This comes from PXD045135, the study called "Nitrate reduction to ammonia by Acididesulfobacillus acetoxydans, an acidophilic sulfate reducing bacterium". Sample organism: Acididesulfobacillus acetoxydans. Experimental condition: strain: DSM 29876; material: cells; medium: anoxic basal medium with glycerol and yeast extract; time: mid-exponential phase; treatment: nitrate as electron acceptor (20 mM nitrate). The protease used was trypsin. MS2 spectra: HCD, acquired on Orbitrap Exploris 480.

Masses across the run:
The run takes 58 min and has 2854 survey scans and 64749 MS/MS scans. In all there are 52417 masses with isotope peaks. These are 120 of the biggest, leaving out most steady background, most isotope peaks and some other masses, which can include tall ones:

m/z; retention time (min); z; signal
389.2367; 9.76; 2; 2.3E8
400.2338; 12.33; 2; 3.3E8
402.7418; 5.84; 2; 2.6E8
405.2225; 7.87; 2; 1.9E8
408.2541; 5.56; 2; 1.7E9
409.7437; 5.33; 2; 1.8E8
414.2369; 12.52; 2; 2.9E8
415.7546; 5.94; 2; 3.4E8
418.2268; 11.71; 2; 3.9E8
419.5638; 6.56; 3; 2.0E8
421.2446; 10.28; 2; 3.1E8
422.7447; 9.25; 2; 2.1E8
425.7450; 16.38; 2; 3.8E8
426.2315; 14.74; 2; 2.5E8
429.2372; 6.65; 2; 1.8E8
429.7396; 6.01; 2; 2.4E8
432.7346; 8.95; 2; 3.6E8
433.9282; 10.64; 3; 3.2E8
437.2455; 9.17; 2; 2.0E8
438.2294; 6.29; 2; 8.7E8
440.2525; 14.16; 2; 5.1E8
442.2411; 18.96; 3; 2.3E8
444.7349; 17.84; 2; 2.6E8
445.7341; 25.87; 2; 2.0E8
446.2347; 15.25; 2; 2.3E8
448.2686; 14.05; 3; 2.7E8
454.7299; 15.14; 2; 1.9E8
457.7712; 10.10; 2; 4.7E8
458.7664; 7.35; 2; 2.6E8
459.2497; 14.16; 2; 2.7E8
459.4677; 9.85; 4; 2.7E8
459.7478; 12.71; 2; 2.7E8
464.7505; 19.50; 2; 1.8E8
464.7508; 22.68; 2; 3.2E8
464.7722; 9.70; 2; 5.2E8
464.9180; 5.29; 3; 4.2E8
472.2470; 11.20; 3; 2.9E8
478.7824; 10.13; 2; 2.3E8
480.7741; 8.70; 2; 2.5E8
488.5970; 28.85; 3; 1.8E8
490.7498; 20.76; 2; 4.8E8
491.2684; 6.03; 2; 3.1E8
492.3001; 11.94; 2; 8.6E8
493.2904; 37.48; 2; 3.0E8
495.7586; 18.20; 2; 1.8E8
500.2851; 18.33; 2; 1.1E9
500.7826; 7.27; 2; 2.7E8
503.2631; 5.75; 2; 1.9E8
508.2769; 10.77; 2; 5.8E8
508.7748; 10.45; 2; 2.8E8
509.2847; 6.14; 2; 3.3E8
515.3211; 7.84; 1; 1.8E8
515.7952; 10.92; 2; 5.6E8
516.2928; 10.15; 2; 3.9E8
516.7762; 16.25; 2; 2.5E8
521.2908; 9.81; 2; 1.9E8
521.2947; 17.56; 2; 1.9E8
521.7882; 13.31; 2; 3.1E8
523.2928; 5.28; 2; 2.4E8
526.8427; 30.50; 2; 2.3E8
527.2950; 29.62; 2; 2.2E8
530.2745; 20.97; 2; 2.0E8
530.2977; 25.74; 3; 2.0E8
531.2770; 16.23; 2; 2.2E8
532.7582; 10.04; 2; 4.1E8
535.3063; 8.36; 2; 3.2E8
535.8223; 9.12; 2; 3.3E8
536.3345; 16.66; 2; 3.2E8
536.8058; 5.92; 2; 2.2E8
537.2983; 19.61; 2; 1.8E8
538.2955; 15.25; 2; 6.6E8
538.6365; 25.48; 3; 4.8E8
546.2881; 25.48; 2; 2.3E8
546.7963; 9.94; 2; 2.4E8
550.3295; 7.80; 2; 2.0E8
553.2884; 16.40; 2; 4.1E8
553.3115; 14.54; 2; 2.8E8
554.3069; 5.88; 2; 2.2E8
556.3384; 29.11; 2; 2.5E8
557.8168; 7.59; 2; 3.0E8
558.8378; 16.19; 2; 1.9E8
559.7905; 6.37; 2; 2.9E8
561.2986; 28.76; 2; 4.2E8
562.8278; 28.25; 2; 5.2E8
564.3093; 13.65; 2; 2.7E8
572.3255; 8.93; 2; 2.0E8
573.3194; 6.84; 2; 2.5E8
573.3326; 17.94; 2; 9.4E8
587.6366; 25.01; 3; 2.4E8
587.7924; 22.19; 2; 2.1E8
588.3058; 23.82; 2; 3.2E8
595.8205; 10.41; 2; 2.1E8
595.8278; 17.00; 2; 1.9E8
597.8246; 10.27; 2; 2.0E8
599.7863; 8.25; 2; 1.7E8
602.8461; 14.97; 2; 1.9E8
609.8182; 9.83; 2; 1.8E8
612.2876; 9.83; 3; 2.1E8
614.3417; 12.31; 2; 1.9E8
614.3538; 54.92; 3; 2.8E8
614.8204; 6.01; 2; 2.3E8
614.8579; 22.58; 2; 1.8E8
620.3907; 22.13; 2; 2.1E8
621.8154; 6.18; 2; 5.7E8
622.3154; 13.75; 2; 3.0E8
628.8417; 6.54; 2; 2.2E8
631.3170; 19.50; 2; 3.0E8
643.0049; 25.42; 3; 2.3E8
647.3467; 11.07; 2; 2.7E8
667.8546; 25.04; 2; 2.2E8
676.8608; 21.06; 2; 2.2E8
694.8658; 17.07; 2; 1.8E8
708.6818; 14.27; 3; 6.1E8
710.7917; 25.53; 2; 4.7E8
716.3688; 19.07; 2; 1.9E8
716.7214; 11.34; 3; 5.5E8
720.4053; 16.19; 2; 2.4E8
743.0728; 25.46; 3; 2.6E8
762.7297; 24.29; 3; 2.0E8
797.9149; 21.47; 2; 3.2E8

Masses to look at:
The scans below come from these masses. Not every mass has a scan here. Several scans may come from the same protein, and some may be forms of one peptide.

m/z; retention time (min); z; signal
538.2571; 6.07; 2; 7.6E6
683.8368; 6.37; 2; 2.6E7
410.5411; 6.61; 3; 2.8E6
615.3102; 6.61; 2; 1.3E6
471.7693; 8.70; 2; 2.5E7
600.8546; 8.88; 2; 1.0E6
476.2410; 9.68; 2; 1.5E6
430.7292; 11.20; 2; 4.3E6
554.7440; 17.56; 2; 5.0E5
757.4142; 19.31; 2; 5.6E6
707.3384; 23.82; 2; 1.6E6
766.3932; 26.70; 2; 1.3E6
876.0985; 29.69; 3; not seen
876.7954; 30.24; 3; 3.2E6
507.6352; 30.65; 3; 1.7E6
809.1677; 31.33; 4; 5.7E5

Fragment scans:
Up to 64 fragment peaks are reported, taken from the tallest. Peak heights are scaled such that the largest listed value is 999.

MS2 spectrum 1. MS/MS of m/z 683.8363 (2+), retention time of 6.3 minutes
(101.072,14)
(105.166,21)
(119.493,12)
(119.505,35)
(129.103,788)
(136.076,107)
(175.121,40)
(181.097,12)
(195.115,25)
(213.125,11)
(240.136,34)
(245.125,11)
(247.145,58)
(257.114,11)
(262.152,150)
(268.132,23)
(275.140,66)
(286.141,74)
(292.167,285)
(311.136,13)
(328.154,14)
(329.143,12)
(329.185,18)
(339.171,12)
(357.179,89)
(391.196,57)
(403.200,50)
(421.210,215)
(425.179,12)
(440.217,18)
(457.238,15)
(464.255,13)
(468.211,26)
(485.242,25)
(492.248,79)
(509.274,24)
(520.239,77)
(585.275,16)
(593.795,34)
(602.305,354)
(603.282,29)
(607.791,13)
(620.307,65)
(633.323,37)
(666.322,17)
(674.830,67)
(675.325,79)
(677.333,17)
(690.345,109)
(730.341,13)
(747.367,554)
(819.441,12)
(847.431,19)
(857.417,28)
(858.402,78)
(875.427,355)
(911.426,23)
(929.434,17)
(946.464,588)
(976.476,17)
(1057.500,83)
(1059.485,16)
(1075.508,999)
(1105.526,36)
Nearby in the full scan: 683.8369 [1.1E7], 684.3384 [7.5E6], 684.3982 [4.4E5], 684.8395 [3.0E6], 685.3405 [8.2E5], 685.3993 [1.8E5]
Interpreted peaks: y1+ +R 175.12, y2+ +S 262.15, y3+ +E 391.20, y4+ +E 520.24, y5+ +I 633.32, y6+ +G 690.35, y7+ +G 747.37, y8+ +Q 875.43, y9+ +A 946.46, y10+ +E 1075.51, y11++ +K 602.31, b2+ +YK 292.17, b3+ +E 421.21, b4+ +A 492.25, b5+ +Q 620.31, b6+ +G 677.33, b6++ 339.17, b8+ +GI 847.43, b9+ +E 976.48, b10+ +E 1105.53, y2-NH3+ 245.13, y7-NH3+ 730.34, y8-H2O+ 857.42, y8-NH3+ 858.40, y9-NH3+ 929.43, y10-H2O+ 1057.50, y11-NH3++ 593.80, b2-NH3+ 275.14, b3-H2O+ 403.20, b5-NH3+ 603.28, a4+ 464.26, a8+ 819.44, parent-H2O++ 674.83, parent-NH3++ 675.33, KEA internal 329.19, GGIE internal 357.18, Imm-Q 101.07, Imm-Y 136.08
Match: YKEAQGGIEESR - 99%
From: Glutamate mutase epsilon subunit (glmE, A0A8S0VVH7)

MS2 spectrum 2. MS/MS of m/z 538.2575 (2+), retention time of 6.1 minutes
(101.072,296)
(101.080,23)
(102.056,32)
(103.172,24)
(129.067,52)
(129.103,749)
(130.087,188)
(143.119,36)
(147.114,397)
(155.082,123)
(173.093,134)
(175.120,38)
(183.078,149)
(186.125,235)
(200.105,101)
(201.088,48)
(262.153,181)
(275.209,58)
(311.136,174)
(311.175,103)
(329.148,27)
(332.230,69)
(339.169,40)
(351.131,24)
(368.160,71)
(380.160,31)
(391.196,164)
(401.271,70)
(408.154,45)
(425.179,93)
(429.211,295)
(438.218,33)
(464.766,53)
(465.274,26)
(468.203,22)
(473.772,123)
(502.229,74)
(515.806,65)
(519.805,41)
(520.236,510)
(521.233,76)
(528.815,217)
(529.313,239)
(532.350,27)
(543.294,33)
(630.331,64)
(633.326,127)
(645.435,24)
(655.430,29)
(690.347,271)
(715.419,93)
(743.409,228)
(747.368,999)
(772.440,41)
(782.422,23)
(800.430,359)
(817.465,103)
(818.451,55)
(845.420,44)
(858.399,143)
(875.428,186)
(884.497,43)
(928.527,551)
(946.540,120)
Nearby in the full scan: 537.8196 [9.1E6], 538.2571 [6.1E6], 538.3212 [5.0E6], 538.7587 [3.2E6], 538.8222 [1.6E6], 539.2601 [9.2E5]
Against scan 1, the neutral mass is about 291.16 Da lighter. The peaks in common include scan 1's y1+, y2+, y3+, y4+, y5+, y6+, y7+ and y8+. Shifted by that mass: that scan's b4+ to 201.09 (b2+ here), b5+ to 329.15 (b3+ here).
Interpreted peaks: y1+ +R 175.12, y2+ +S 262.15, y3+ +E 391.20, y4+ +E 520.24, y5+ +I 633.33, y6+ +G 690.35, y7+ +G 747.37, y8+ +Q 875.43, y8++ 438.22, b2+ +EA 201.09, b3+ +Q 329.15, y4-H2O+ 502.23, y8-NH3+ 858.40, y8-H2O++ 429.21, b2-H2O+ 183.08, b3-H2O+ 311.14, b4-H2O+ 368.16, b5-H2O+ 425.18, a1+ 102.06, a2+ 173.09, AQ internal 200.11, Imm-Q 101.07
Match: EAQGGIEESR - 99%
From: Glutamate mutase epsilon subunit (glmE, A0A8S0VVH7)
Further peaks fit a co-eluting peptide: TGDRLSLGKK, charge 2, m/z 537.82; its peaks: y1+ 147.11, y2+ 275.21, y3+ 332.23, y5+ 532.35, b5+ 543.29, y6+ 645.44, b7+ 743.41, b8+ 800.43, b9+ 928.53

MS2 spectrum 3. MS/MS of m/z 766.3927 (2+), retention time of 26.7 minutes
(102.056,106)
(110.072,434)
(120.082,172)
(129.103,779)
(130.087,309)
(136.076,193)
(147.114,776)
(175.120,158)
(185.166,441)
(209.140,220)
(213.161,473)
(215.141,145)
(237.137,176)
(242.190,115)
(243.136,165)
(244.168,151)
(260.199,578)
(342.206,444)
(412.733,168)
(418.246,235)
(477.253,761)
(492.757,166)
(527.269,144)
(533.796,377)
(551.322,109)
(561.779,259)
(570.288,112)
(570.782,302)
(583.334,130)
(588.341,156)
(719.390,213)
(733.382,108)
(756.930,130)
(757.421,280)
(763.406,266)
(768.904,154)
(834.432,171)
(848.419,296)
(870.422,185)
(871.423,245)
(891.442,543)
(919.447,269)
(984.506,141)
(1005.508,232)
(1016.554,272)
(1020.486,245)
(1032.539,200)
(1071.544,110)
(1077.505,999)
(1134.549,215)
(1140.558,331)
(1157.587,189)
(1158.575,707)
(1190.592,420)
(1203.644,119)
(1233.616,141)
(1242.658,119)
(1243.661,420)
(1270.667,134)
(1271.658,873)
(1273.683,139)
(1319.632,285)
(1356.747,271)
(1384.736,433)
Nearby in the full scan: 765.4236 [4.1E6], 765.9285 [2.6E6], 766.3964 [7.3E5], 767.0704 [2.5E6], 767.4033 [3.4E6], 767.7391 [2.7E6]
Interpreted peaks: y1+ +R 175.12, y4+ +GSV 418.25, y7+ +MAV 719.39, y9+ +GD 891.44, y10+ +E 1020.49, y11+ +G 1077.51, y12+ +L 1190.59, y13+ +E 1319.63, b2+ +VL 213.16, b3+ +E 342.21, a2+ 185.17, Imm-E 102.06
Match: VLELGEGDMAVGSVR - 90%
From: Glutamate mutase epsilon subunit (glmE, A0A8S0VVH7)
Further peaks fit a co-eluting peptide: HVLHTVHELVEGNAPDYQIK, charge 3, m/z 767.07; its peaks: y1+ 147.11, b2+ 237.14, y2+ 260.20, y4+ 551.32, y6+ 763.41, y9+ 1005.51, y10+ 1134.55, y11+ 1233.62

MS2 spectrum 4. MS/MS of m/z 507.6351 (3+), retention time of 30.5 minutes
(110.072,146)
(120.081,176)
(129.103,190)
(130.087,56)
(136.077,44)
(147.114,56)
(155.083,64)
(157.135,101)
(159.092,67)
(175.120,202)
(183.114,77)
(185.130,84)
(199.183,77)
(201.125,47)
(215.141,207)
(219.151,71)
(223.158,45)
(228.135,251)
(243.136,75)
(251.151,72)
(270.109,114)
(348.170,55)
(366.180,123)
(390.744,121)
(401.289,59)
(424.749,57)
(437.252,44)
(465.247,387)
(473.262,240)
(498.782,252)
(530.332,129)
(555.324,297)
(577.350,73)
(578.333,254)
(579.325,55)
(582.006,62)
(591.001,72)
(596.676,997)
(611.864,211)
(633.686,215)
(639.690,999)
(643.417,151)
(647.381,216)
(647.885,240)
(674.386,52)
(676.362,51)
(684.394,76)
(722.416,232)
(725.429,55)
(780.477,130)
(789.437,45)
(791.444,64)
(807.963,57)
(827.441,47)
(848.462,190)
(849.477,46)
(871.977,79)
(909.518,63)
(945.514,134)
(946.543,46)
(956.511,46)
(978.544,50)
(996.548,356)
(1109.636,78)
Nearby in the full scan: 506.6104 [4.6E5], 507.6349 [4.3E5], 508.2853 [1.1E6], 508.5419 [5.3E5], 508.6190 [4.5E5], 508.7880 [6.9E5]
Interpreted peaks: y1+ +R 175.12, y3+ +LL 401.29, y4+ +E 530.33, y5+ +I 643.42, y6+ +H 780.48, y6++ 390.74, y7+ +E 909.52, y8+ +S 996.55, y8++ 498.78, y9+ +I 1109.64, y9++ 555.32, y10++ +L 611.86, y11++ +A 647.38, y13++ +GV 725.43, b3+ +AGV 228.14, y8-H2O+ 978.54, Imm-H 110.07, y11++ 13C 647.89
Match: AGVALISEHIELLR - 99%
From: Glutamate mutase epsilon subunit (glmE, A0A8S0VVH7)
Further peaks fit a co-eluting peptide: HLDVLPGDVSVMLK, charge 3, m/z 508.28; its peaks: y1+ 147.11, b2+ 251.15, b3+ 366.18, b4+ 465.25, b5+ 578.33, y8+ 848.46, y9+ 945.51

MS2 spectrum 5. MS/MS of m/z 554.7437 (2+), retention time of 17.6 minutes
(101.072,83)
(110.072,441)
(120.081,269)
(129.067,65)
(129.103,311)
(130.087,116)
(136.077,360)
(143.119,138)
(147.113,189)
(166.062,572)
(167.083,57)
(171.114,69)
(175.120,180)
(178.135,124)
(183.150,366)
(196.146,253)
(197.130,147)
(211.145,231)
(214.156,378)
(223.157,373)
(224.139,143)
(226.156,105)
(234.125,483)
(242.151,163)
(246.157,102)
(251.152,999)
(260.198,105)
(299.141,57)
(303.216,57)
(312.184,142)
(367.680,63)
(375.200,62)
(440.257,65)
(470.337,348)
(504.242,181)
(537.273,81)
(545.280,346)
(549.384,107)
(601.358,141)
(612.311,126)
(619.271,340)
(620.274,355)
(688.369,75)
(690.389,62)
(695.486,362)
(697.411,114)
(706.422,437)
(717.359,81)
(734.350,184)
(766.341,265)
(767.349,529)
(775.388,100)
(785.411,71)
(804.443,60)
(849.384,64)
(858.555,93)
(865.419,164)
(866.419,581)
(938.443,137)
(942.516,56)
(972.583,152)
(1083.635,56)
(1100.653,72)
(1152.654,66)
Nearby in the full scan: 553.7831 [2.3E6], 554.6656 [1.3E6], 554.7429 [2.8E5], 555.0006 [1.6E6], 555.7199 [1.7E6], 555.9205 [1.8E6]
Interpreted peaks: y1+ +R 175.12, y6+ 734.35, y6++ 367.68, y7+ +D 849.38, y5-NH3+ 620.27, a1+ 101.07, Imm-F 120.08
Match: QMDPEEFGR - 90%
From: Glutamate mutase epsilon subunit (glmE, A0A8S0VVH7)
Further peaks fit a co-eluting peptide: LHPLTQNYPKPLLK, charge 3, m/z 554.67; its peaks: y1+ 147.11, b2+ 251.15, y2+ 260.20, y4+ 470.34, b6+ 690.39, y6+ 695.49, y8+ 972.58, y9+ 1100.65

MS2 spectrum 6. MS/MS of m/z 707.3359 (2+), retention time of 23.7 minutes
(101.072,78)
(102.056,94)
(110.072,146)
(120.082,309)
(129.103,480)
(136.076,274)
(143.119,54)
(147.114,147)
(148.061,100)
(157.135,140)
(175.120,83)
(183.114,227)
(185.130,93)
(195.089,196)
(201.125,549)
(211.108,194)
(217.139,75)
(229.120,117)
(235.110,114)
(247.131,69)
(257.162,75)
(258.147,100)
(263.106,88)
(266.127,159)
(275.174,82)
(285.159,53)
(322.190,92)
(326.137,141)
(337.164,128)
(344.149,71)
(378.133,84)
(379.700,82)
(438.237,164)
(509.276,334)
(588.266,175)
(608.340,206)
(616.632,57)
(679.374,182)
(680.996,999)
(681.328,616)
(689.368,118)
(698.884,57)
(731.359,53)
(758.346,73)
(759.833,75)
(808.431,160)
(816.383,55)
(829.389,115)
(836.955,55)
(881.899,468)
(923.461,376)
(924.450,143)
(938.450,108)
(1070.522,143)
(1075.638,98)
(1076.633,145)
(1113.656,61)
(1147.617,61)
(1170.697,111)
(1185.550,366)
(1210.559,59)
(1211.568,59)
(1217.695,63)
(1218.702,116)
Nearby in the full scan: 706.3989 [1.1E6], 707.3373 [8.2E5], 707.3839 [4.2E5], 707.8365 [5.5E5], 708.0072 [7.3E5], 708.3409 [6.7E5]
Interpreted peaks: y1+ +K 147.11, y2+ +Q 275.17, y3+ +Y 438.24, y4+ +A 509.28, y5+ +V 608.34, y6+ +A 679.37, y7+ +E 808.43, y8+ +D 923.46, y9+ +F 1070.52, y10+ +D 1185.55, b2+ +EV 229.12, b3+ +D 344.15, y1-H2O+ 129.10, y2-H2O+ 257.16, y2-NH3+ 258.15, b2-H2O+ 211.11, b3-H2O+ 326.14, a1+ 102.06, a2+ 201.13, DFD internal 378.13, Imm-Q 101.07, Imm-F 120.08, Imm-Y 136.08
Match: EVDFDEAVAYQK - 99%
From: Glutamate mutase epsilon subunit (glmE, A0A8S0VVH7)

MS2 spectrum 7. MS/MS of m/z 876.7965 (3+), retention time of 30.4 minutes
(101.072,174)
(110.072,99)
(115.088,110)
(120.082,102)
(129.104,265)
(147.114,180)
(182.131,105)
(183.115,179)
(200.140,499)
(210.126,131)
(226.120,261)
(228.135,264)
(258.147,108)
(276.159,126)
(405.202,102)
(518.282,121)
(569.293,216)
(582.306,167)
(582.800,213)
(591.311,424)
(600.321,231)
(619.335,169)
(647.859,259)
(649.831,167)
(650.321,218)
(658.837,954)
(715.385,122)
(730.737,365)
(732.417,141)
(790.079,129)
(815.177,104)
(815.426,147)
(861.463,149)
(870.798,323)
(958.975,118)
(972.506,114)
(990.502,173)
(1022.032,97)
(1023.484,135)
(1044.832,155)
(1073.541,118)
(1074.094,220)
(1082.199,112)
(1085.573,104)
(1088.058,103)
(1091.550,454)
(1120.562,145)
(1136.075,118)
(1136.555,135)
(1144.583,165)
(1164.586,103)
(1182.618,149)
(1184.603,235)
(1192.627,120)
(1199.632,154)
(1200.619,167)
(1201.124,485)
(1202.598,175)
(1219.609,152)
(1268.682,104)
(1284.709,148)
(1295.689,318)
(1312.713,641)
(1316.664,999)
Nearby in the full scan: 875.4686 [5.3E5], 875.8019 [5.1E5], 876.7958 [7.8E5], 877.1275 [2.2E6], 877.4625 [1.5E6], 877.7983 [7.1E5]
Interpreted peaks: y1+ +K 147.11, y2+ +E 276.16, y3+ +E 405.20, y4+ +L 518.28, y5+ +T 619.34, y6+ +L 732.42, y7+ +E 861.46, y8+ +E 990.50, y9+ +T 1091.55, y10+ +Q 1219.61, y11+ +P 1316.66, y11++ 658.84, y12++ +L 715.39, y17++ 1022.03, y19++ +NM 1144.58, y20++ +L 1201.12, b2+ +QV 228.14, b10+ 1199.63, b10++ 600.32, b11+ +L 1312.71, y1-H2O+ 129.10, y2-H2O+ 258.15, y8-H2O+ 972.51, y9-H2O+ 1073.54, y10-NH3+ 1202.60, y11-H2O++ 649.83, y11-NH3++ 650.32, y19-NH3++ 1136.08, y20-NH3++ 1192.63, b2-H2O+ 210.13, b10-NH3+ 1182.62, b10-H2O++ 591.31, b11-NH3+ 1295.69, b11-H2O++ 647.86, a1+ 101.07, a2+ 200.14, a11+ 1284.71, parent-H2O+++ 870.80, PQ internal 226.12
Match: QVLNMLRDQTLPQTEELTLEEK - 99%
From: Glutamate mutase epsilon subunit (glmE, A0A8S0VVH7)

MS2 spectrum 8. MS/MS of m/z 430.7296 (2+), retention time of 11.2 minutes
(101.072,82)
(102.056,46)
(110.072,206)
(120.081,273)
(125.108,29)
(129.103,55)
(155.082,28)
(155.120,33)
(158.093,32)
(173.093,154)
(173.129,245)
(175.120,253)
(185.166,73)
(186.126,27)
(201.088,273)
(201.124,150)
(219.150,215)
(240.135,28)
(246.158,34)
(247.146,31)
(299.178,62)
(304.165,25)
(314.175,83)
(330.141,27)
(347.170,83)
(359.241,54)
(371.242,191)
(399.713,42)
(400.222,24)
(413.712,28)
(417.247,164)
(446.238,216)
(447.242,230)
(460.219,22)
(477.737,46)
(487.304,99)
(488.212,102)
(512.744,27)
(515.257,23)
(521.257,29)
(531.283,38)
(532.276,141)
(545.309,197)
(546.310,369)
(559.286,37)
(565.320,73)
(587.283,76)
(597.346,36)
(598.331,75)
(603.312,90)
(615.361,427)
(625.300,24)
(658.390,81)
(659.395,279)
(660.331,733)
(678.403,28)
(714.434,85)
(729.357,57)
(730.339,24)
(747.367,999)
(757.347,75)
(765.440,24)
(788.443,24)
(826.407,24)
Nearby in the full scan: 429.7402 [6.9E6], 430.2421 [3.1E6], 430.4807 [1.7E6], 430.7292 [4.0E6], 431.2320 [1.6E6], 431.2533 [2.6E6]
Interpreted peaks: y1+ +R 175.12, y2+ +E 304.17, y3+ +L 417.25, y4+ +D 532.28, y5+ +A 603.31, y6+ +G 660.33, y7+ +S 747.37, b2+ +LS 201.12, y1-NH3+ 158.09, y3-NH3+ 400.22, y7-H2O+ 729.36, y7-NH3+ 730.34, b3-H2O+ 240.14, a2+ 173.13, Imm-E 102.06
Match: LSGADLER - 99%
From: tRNA pseudouridine synthase B (truB, A0A8S0Y3X7)
Further peaks fit a co-eluting peptide: AEIVVGDR, charge 2, m/z 429.74; its peaks: b2+ 201.09, b3+ 314.18, y3+ 347.17, y4+ 446.24, y5+ 545.31, y6+ 658.39

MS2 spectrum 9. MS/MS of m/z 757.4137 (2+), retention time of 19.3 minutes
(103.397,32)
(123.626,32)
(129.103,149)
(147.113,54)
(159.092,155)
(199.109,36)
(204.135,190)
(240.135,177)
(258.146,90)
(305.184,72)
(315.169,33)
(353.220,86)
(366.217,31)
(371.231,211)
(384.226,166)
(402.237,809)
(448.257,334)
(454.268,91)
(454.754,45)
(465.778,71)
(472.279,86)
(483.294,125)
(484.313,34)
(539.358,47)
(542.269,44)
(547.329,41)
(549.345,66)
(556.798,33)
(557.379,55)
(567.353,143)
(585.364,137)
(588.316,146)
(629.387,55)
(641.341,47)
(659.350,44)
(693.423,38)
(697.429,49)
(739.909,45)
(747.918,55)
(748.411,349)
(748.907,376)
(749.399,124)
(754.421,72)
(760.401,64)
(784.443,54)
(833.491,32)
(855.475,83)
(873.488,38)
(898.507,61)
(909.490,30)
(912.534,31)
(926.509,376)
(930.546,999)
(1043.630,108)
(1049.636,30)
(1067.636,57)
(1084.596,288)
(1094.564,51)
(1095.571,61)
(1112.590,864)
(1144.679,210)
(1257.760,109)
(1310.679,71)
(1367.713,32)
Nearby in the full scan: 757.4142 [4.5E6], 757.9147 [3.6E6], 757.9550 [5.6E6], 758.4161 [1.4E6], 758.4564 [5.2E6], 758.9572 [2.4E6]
Interpreted peaks: y1+ +K 147.11, y2+ +G 204.14, y3+ +T 305.18, y4+ +P 402.24, y5+ +W 588.32, y6+ +A 659.35, y7+ +T 760.40, y8+ +L 873.49, b4+ 542.27, b5+ +V 641.34, b6+ +L 754.42, b7+ +T 855.48, b8+ +A 926.51, b9+ +W 1112.59, b9++ 556.80, b11+ +PT 1310.68, b12+ +G 1367.71, y1-H2O+ 129.10, y4-H2O+ 384.23, b8-NH3+ 909.49, b8-H2O++ 454.75, b9-NH3+ 1095.57, a9+ 1084.60, parent-H2O++ 748.41, PT internal 199.11, Imm-W 159.09, parent-H2O++ 13C 748.91
Match: QRQEVLTAWPTGK - 99%
From: Glutamate mutase epsilon subunit (glmE, A0A8S0VVH7)
Further peaks fit a co-eluting peptide: EKITIPASKVPGFK, charge 2, m/z 757.95; its peaks: b2+ 258.15, b3+ 371.23, y4+ 448.26, b4+ 472.28, y5+ 547.33, b5+ 585.36, y8+ 833.49, y9+ 930.55, y10+ 1043.63, y11+ 1144.68, y12+ 1257.76

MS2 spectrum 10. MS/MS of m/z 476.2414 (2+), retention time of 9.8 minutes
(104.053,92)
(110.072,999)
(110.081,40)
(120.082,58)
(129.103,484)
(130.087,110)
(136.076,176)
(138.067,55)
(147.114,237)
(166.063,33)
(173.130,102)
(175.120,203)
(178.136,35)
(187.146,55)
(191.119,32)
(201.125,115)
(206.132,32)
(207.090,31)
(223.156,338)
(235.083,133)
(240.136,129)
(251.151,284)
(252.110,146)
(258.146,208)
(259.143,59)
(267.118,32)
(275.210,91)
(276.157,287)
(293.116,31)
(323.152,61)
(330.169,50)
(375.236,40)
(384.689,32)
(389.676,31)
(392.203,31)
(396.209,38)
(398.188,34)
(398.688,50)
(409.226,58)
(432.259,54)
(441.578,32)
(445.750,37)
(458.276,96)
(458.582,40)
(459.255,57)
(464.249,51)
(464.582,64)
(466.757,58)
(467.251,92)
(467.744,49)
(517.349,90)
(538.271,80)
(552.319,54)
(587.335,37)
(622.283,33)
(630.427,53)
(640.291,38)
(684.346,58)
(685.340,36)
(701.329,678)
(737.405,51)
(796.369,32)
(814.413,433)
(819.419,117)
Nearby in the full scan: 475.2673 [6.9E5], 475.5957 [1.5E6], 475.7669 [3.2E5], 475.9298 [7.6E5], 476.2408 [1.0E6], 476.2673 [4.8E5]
Interpreted peaks: y1+ +R 175.12, y3+ +YA 409.23, y5+ +YE 701.33, y6+ +L 814.41, b2+ +HL 251.15, b3-H2O+ 396.21, a2+ 223.16, YE internal 293.12, Imm-H 110.07, Imm-Y 136.08
Match: HLYEYAR - 98%
From: tRNA pseudouridine synthase B (truB, A0A8S0Y3X7)

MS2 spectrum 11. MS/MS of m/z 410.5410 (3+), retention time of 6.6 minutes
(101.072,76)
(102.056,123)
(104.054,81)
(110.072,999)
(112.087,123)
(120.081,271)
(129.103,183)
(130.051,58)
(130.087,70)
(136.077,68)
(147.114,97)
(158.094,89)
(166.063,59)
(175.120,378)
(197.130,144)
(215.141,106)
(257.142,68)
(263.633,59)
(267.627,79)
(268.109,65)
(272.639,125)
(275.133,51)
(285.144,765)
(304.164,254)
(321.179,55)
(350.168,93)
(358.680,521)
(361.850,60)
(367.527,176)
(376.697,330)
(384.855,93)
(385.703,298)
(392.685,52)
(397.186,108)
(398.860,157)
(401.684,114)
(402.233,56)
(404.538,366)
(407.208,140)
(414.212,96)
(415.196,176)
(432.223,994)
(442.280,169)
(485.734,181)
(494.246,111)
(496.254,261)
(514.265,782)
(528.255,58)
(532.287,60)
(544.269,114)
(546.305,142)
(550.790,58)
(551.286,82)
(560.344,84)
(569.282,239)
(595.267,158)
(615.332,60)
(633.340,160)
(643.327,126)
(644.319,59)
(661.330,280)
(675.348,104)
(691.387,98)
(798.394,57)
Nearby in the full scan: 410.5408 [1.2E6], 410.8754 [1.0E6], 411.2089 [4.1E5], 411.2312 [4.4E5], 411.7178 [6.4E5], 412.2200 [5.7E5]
Interpreted peaks: y1+ +R 175.12, y2+ +E 304.16, y3+ +Q 432.22, y4+ +H 569.28, y4++ 285.14, y5++ +F 358.68, y7++ +RD 494.25, y8++ +I 550.79, y8+++ 367.53, b4+ 514.27, b5+ +F 661.33, b6+ +H 798.39, b8++ +QE 528.26, y1-NH3+ 158.09, y3-H2O+ 414.21, y3-NH3+ 415.20, y5-NH3++ 350.17, y7-NH3++ 485.73, b4-H2O+ 496.25, b5-H2O+ 643.33, a1+ 102.06, a2+ 215.14, a5+ 633.34, parent-H2O+++ 404.54, IRDF internal 532.29, Imm-Q 101.07, Imm-H 110.07, Imm-R-NH3 112.09, Imm-F 120.08
Match: EIRDFHQER - 99%
From: Glutamate mutase epsilon subunit (glmE, A0A8S0VVH7)

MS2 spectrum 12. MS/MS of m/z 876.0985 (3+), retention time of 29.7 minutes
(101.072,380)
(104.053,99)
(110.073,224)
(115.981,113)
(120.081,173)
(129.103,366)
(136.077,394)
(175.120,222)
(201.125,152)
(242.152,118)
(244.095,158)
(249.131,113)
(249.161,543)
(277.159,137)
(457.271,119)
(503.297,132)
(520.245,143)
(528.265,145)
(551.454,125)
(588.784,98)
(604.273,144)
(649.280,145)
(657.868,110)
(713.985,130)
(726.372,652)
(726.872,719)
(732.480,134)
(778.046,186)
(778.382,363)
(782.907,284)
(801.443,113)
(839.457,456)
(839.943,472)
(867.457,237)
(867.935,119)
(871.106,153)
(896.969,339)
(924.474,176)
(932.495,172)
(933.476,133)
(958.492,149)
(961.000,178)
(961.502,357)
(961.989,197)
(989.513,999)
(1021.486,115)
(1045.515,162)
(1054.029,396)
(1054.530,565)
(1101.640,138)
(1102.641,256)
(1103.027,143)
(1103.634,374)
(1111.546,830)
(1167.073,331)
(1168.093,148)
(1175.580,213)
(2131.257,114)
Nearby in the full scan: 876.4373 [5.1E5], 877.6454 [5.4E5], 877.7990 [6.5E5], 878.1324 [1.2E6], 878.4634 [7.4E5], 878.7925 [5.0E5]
Interpreted peaks: y1+ +R 175.12, y7+ 924.47, y12++ 726.37, y13++ +L 782.91, y14++ +L 839.46, y15++ +D 896.97, y16++ +A 932.50, y17++ +G 961.00, y18++ +G 989.51, y19++ +E 1054.03, y20++ +D 1111.55, b2+ +YL 277.16, b4+ +QD 520.25, b11+ 1175.58, y8-H2O+ 1021.49, y19-NH3++ 1045.52, y20-NH3++ 1103.03, y21-NH3++ 1167.07, a2+ 249.16, LQ internal 242.15, QD internal 244.10, Imm-Q 101.07, Imm-Y 136.08, y12++ 13C 726.87, y17++ 13C 961.50, y19++ 13C 1054.53
Match: YLQDEGGADLLPTTIDSYTRQNR - 99%
From: Glutamate mutase epsilon subunit (glmE, A0A8S0VVH7)

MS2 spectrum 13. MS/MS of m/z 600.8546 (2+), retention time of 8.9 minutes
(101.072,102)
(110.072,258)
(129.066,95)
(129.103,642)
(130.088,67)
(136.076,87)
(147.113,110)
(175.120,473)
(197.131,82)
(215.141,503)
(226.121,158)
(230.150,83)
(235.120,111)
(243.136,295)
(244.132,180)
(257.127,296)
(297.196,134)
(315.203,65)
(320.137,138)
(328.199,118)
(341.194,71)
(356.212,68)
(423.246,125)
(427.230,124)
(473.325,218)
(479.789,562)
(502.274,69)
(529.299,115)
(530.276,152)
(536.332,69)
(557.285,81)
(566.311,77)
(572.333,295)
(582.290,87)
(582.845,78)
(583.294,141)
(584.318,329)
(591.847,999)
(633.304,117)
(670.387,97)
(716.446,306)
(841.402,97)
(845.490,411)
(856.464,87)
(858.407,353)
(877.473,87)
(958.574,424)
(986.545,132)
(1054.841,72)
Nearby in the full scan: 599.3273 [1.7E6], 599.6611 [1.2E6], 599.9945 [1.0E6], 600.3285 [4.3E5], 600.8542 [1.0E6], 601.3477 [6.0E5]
Interpreted peaks: y1+ +R 175.12, y4+ +GKL 473.33, y6+ +DK 716.45, y7+ +E 845.49, y7++ 423.25, y8+ +L 958.57, y8++ 479.79, y9++ +I 536.33, b2+ +EI 243.14, b5-H2O+ 582.29, a2+ 215.14, parent-H2O++ 591.85, DK internal 244.13
Match: EILEDKGKLR - 99%
From: Transcription termination/antitermination protein NusG (nusG, A0A8S0W1Y4)

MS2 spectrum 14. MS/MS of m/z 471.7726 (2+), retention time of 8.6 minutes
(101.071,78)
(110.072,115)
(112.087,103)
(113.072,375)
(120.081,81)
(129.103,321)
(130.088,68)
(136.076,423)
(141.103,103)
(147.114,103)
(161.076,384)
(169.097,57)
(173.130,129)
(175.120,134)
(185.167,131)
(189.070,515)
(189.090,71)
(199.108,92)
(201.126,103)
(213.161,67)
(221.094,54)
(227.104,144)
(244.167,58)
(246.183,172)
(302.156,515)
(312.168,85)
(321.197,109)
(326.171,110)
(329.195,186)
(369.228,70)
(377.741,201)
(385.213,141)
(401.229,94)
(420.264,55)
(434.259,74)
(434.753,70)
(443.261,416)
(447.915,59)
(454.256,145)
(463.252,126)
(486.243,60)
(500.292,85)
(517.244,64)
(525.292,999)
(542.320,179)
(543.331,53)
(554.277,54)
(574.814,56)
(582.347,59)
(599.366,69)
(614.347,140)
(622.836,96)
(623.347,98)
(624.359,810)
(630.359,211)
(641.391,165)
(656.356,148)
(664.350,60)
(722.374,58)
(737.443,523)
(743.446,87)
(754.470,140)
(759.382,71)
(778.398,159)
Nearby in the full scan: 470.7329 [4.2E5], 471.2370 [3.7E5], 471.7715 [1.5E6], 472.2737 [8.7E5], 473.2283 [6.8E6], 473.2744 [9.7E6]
Interpreted peaks: y3+ +PRG 329.20, y5+ +GR 542.32, y6+ +V 641.39, y6++ 321.20, y7+ +L 754.47, y7++ 377.74, y8++ +M 443.26, b2+ +GM 189.07, b3+ +L 302.16, b4+ +V 401.23, b6+ +GR 614.35, b8++ +PR 434.26, y3-NH3+ 312.17, y5-NH3+ 525.29, y6-NH3+ 624.36, y7-NH3+ 737.44, y7-NH3++ 369.23, y8-NH3++ 434.75, a2+ 161.08, parent-NH3++ 463.25, LV-CO internal 185.17, LV internal 213.16, Imm-R-NH3 112.09
Match: GMLVGRPRG - 99%
From: Glutamate mutase epsilon subunit (glmE, A0A8S0VVH7)

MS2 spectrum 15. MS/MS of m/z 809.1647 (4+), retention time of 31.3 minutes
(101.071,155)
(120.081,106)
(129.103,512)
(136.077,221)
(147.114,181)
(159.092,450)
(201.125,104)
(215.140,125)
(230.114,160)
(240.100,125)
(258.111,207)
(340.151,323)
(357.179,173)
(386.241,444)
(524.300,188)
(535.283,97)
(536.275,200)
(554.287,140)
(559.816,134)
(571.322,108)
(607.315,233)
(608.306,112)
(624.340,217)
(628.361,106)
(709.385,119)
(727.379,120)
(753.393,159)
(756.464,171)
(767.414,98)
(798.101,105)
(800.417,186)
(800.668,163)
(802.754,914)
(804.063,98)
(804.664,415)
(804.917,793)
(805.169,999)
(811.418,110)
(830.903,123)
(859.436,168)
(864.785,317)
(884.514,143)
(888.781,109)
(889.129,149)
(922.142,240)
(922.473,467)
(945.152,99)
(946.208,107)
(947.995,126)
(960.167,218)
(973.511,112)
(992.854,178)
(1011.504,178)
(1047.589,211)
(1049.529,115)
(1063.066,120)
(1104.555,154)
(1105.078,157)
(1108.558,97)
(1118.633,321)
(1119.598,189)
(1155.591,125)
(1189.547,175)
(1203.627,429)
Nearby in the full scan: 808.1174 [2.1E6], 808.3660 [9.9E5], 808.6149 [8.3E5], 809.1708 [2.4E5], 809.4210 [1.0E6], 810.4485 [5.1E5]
Interpreted peaks: y1+ +K 147.11, y4+ +PAA 386.24, y6+ +EL 628.36, y7+ +K 756.46, y8+ +Q 884.51, y9+ +Y 1047.59, y9++ 524.30, y10+ +A 1118.63, y10++ 559.82, y13++ +EAV 709.39, y20++ 1104.56, y22++ +PT 1203.63, y22+++ 802.75, y23+++ +W 864.79, y25+++ +TA 922.14, y27+++ +VL 992.85, b2+ +QE 258.11, b3+ +V 357.18, b5+ +LT 571.32, y1-H2O+ 129.10, y2-NH3+ 201.13, b2-H2O+ 240.10, b3-NH3+ 340.15, b5-NH3+ 554.29, b6-H2O+ 624.34, b7-NH3+ 811.42, b19-H2O++ 1049.53, a1+ 101.07, a2+ 230.11, parent-H2O++++ 804.66, parent-NH3++++ 804.92, LT internal 215.14, Imm-F 120.08, Imm-Y 136.08, Imm-W 159.09, parent-NH3++++ 13C 805.17, y25+++ 13C 922.47
Match: QEVLTAWPTGKEVDFDEAVAYQKELPAAK - 90%
From: Glutamate mutase epsilon subunit (glmE, A0A8S0VVH7)

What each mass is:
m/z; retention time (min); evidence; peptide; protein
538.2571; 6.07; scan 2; EAQGGIEESR; glmE
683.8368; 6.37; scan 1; YKEAQGGIEESR; glmE
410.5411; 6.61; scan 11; EIRDFHQER; glmE
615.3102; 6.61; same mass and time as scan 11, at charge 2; EIRDFHQER; glmE
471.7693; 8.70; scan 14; GMLVGRPRG; glmE
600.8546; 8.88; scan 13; EILEDKGKLR; nusG
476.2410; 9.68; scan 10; HLYEYAR; truB
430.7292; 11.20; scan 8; LSGADLER; truB
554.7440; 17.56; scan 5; QMDPEEFGR; glmE
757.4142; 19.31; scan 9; QRQEVLTAWPTGK; glmE
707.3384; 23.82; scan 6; EVDFDEAVAYQK; glmE
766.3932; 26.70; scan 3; VLELGEGDMAVGSVR; glmE
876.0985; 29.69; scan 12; YLQDEGGADLLPTTIDSYTRQNR; glmE
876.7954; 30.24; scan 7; QVLNMLRDQTLPQTEELTLEEK; glmE
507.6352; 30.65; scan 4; AGVALISEHIELLR; glmE
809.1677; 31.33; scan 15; QEVLTAWPTGKEVDFDEAVAYQKELPAAK; glmE

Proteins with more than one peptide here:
- Scans 1, 2, 3, 4, 5, 6, 7, 9, 11, 12, 14 and 15: 12 peptides of Glutamate mutase epsilon subunit (glmE, A0A8S0VVH7). These scans cover residues 7-46, 67-115, 349-370, 383-397, 441-449 and 476-484 of its 484 residues.
- Scans 8 and 10: 2 peptides of tRNA pseudouridine synthase B (truB, A0A8S0Y3X7). These scans cover residues 93-100 and 125-131 of its 294 residues.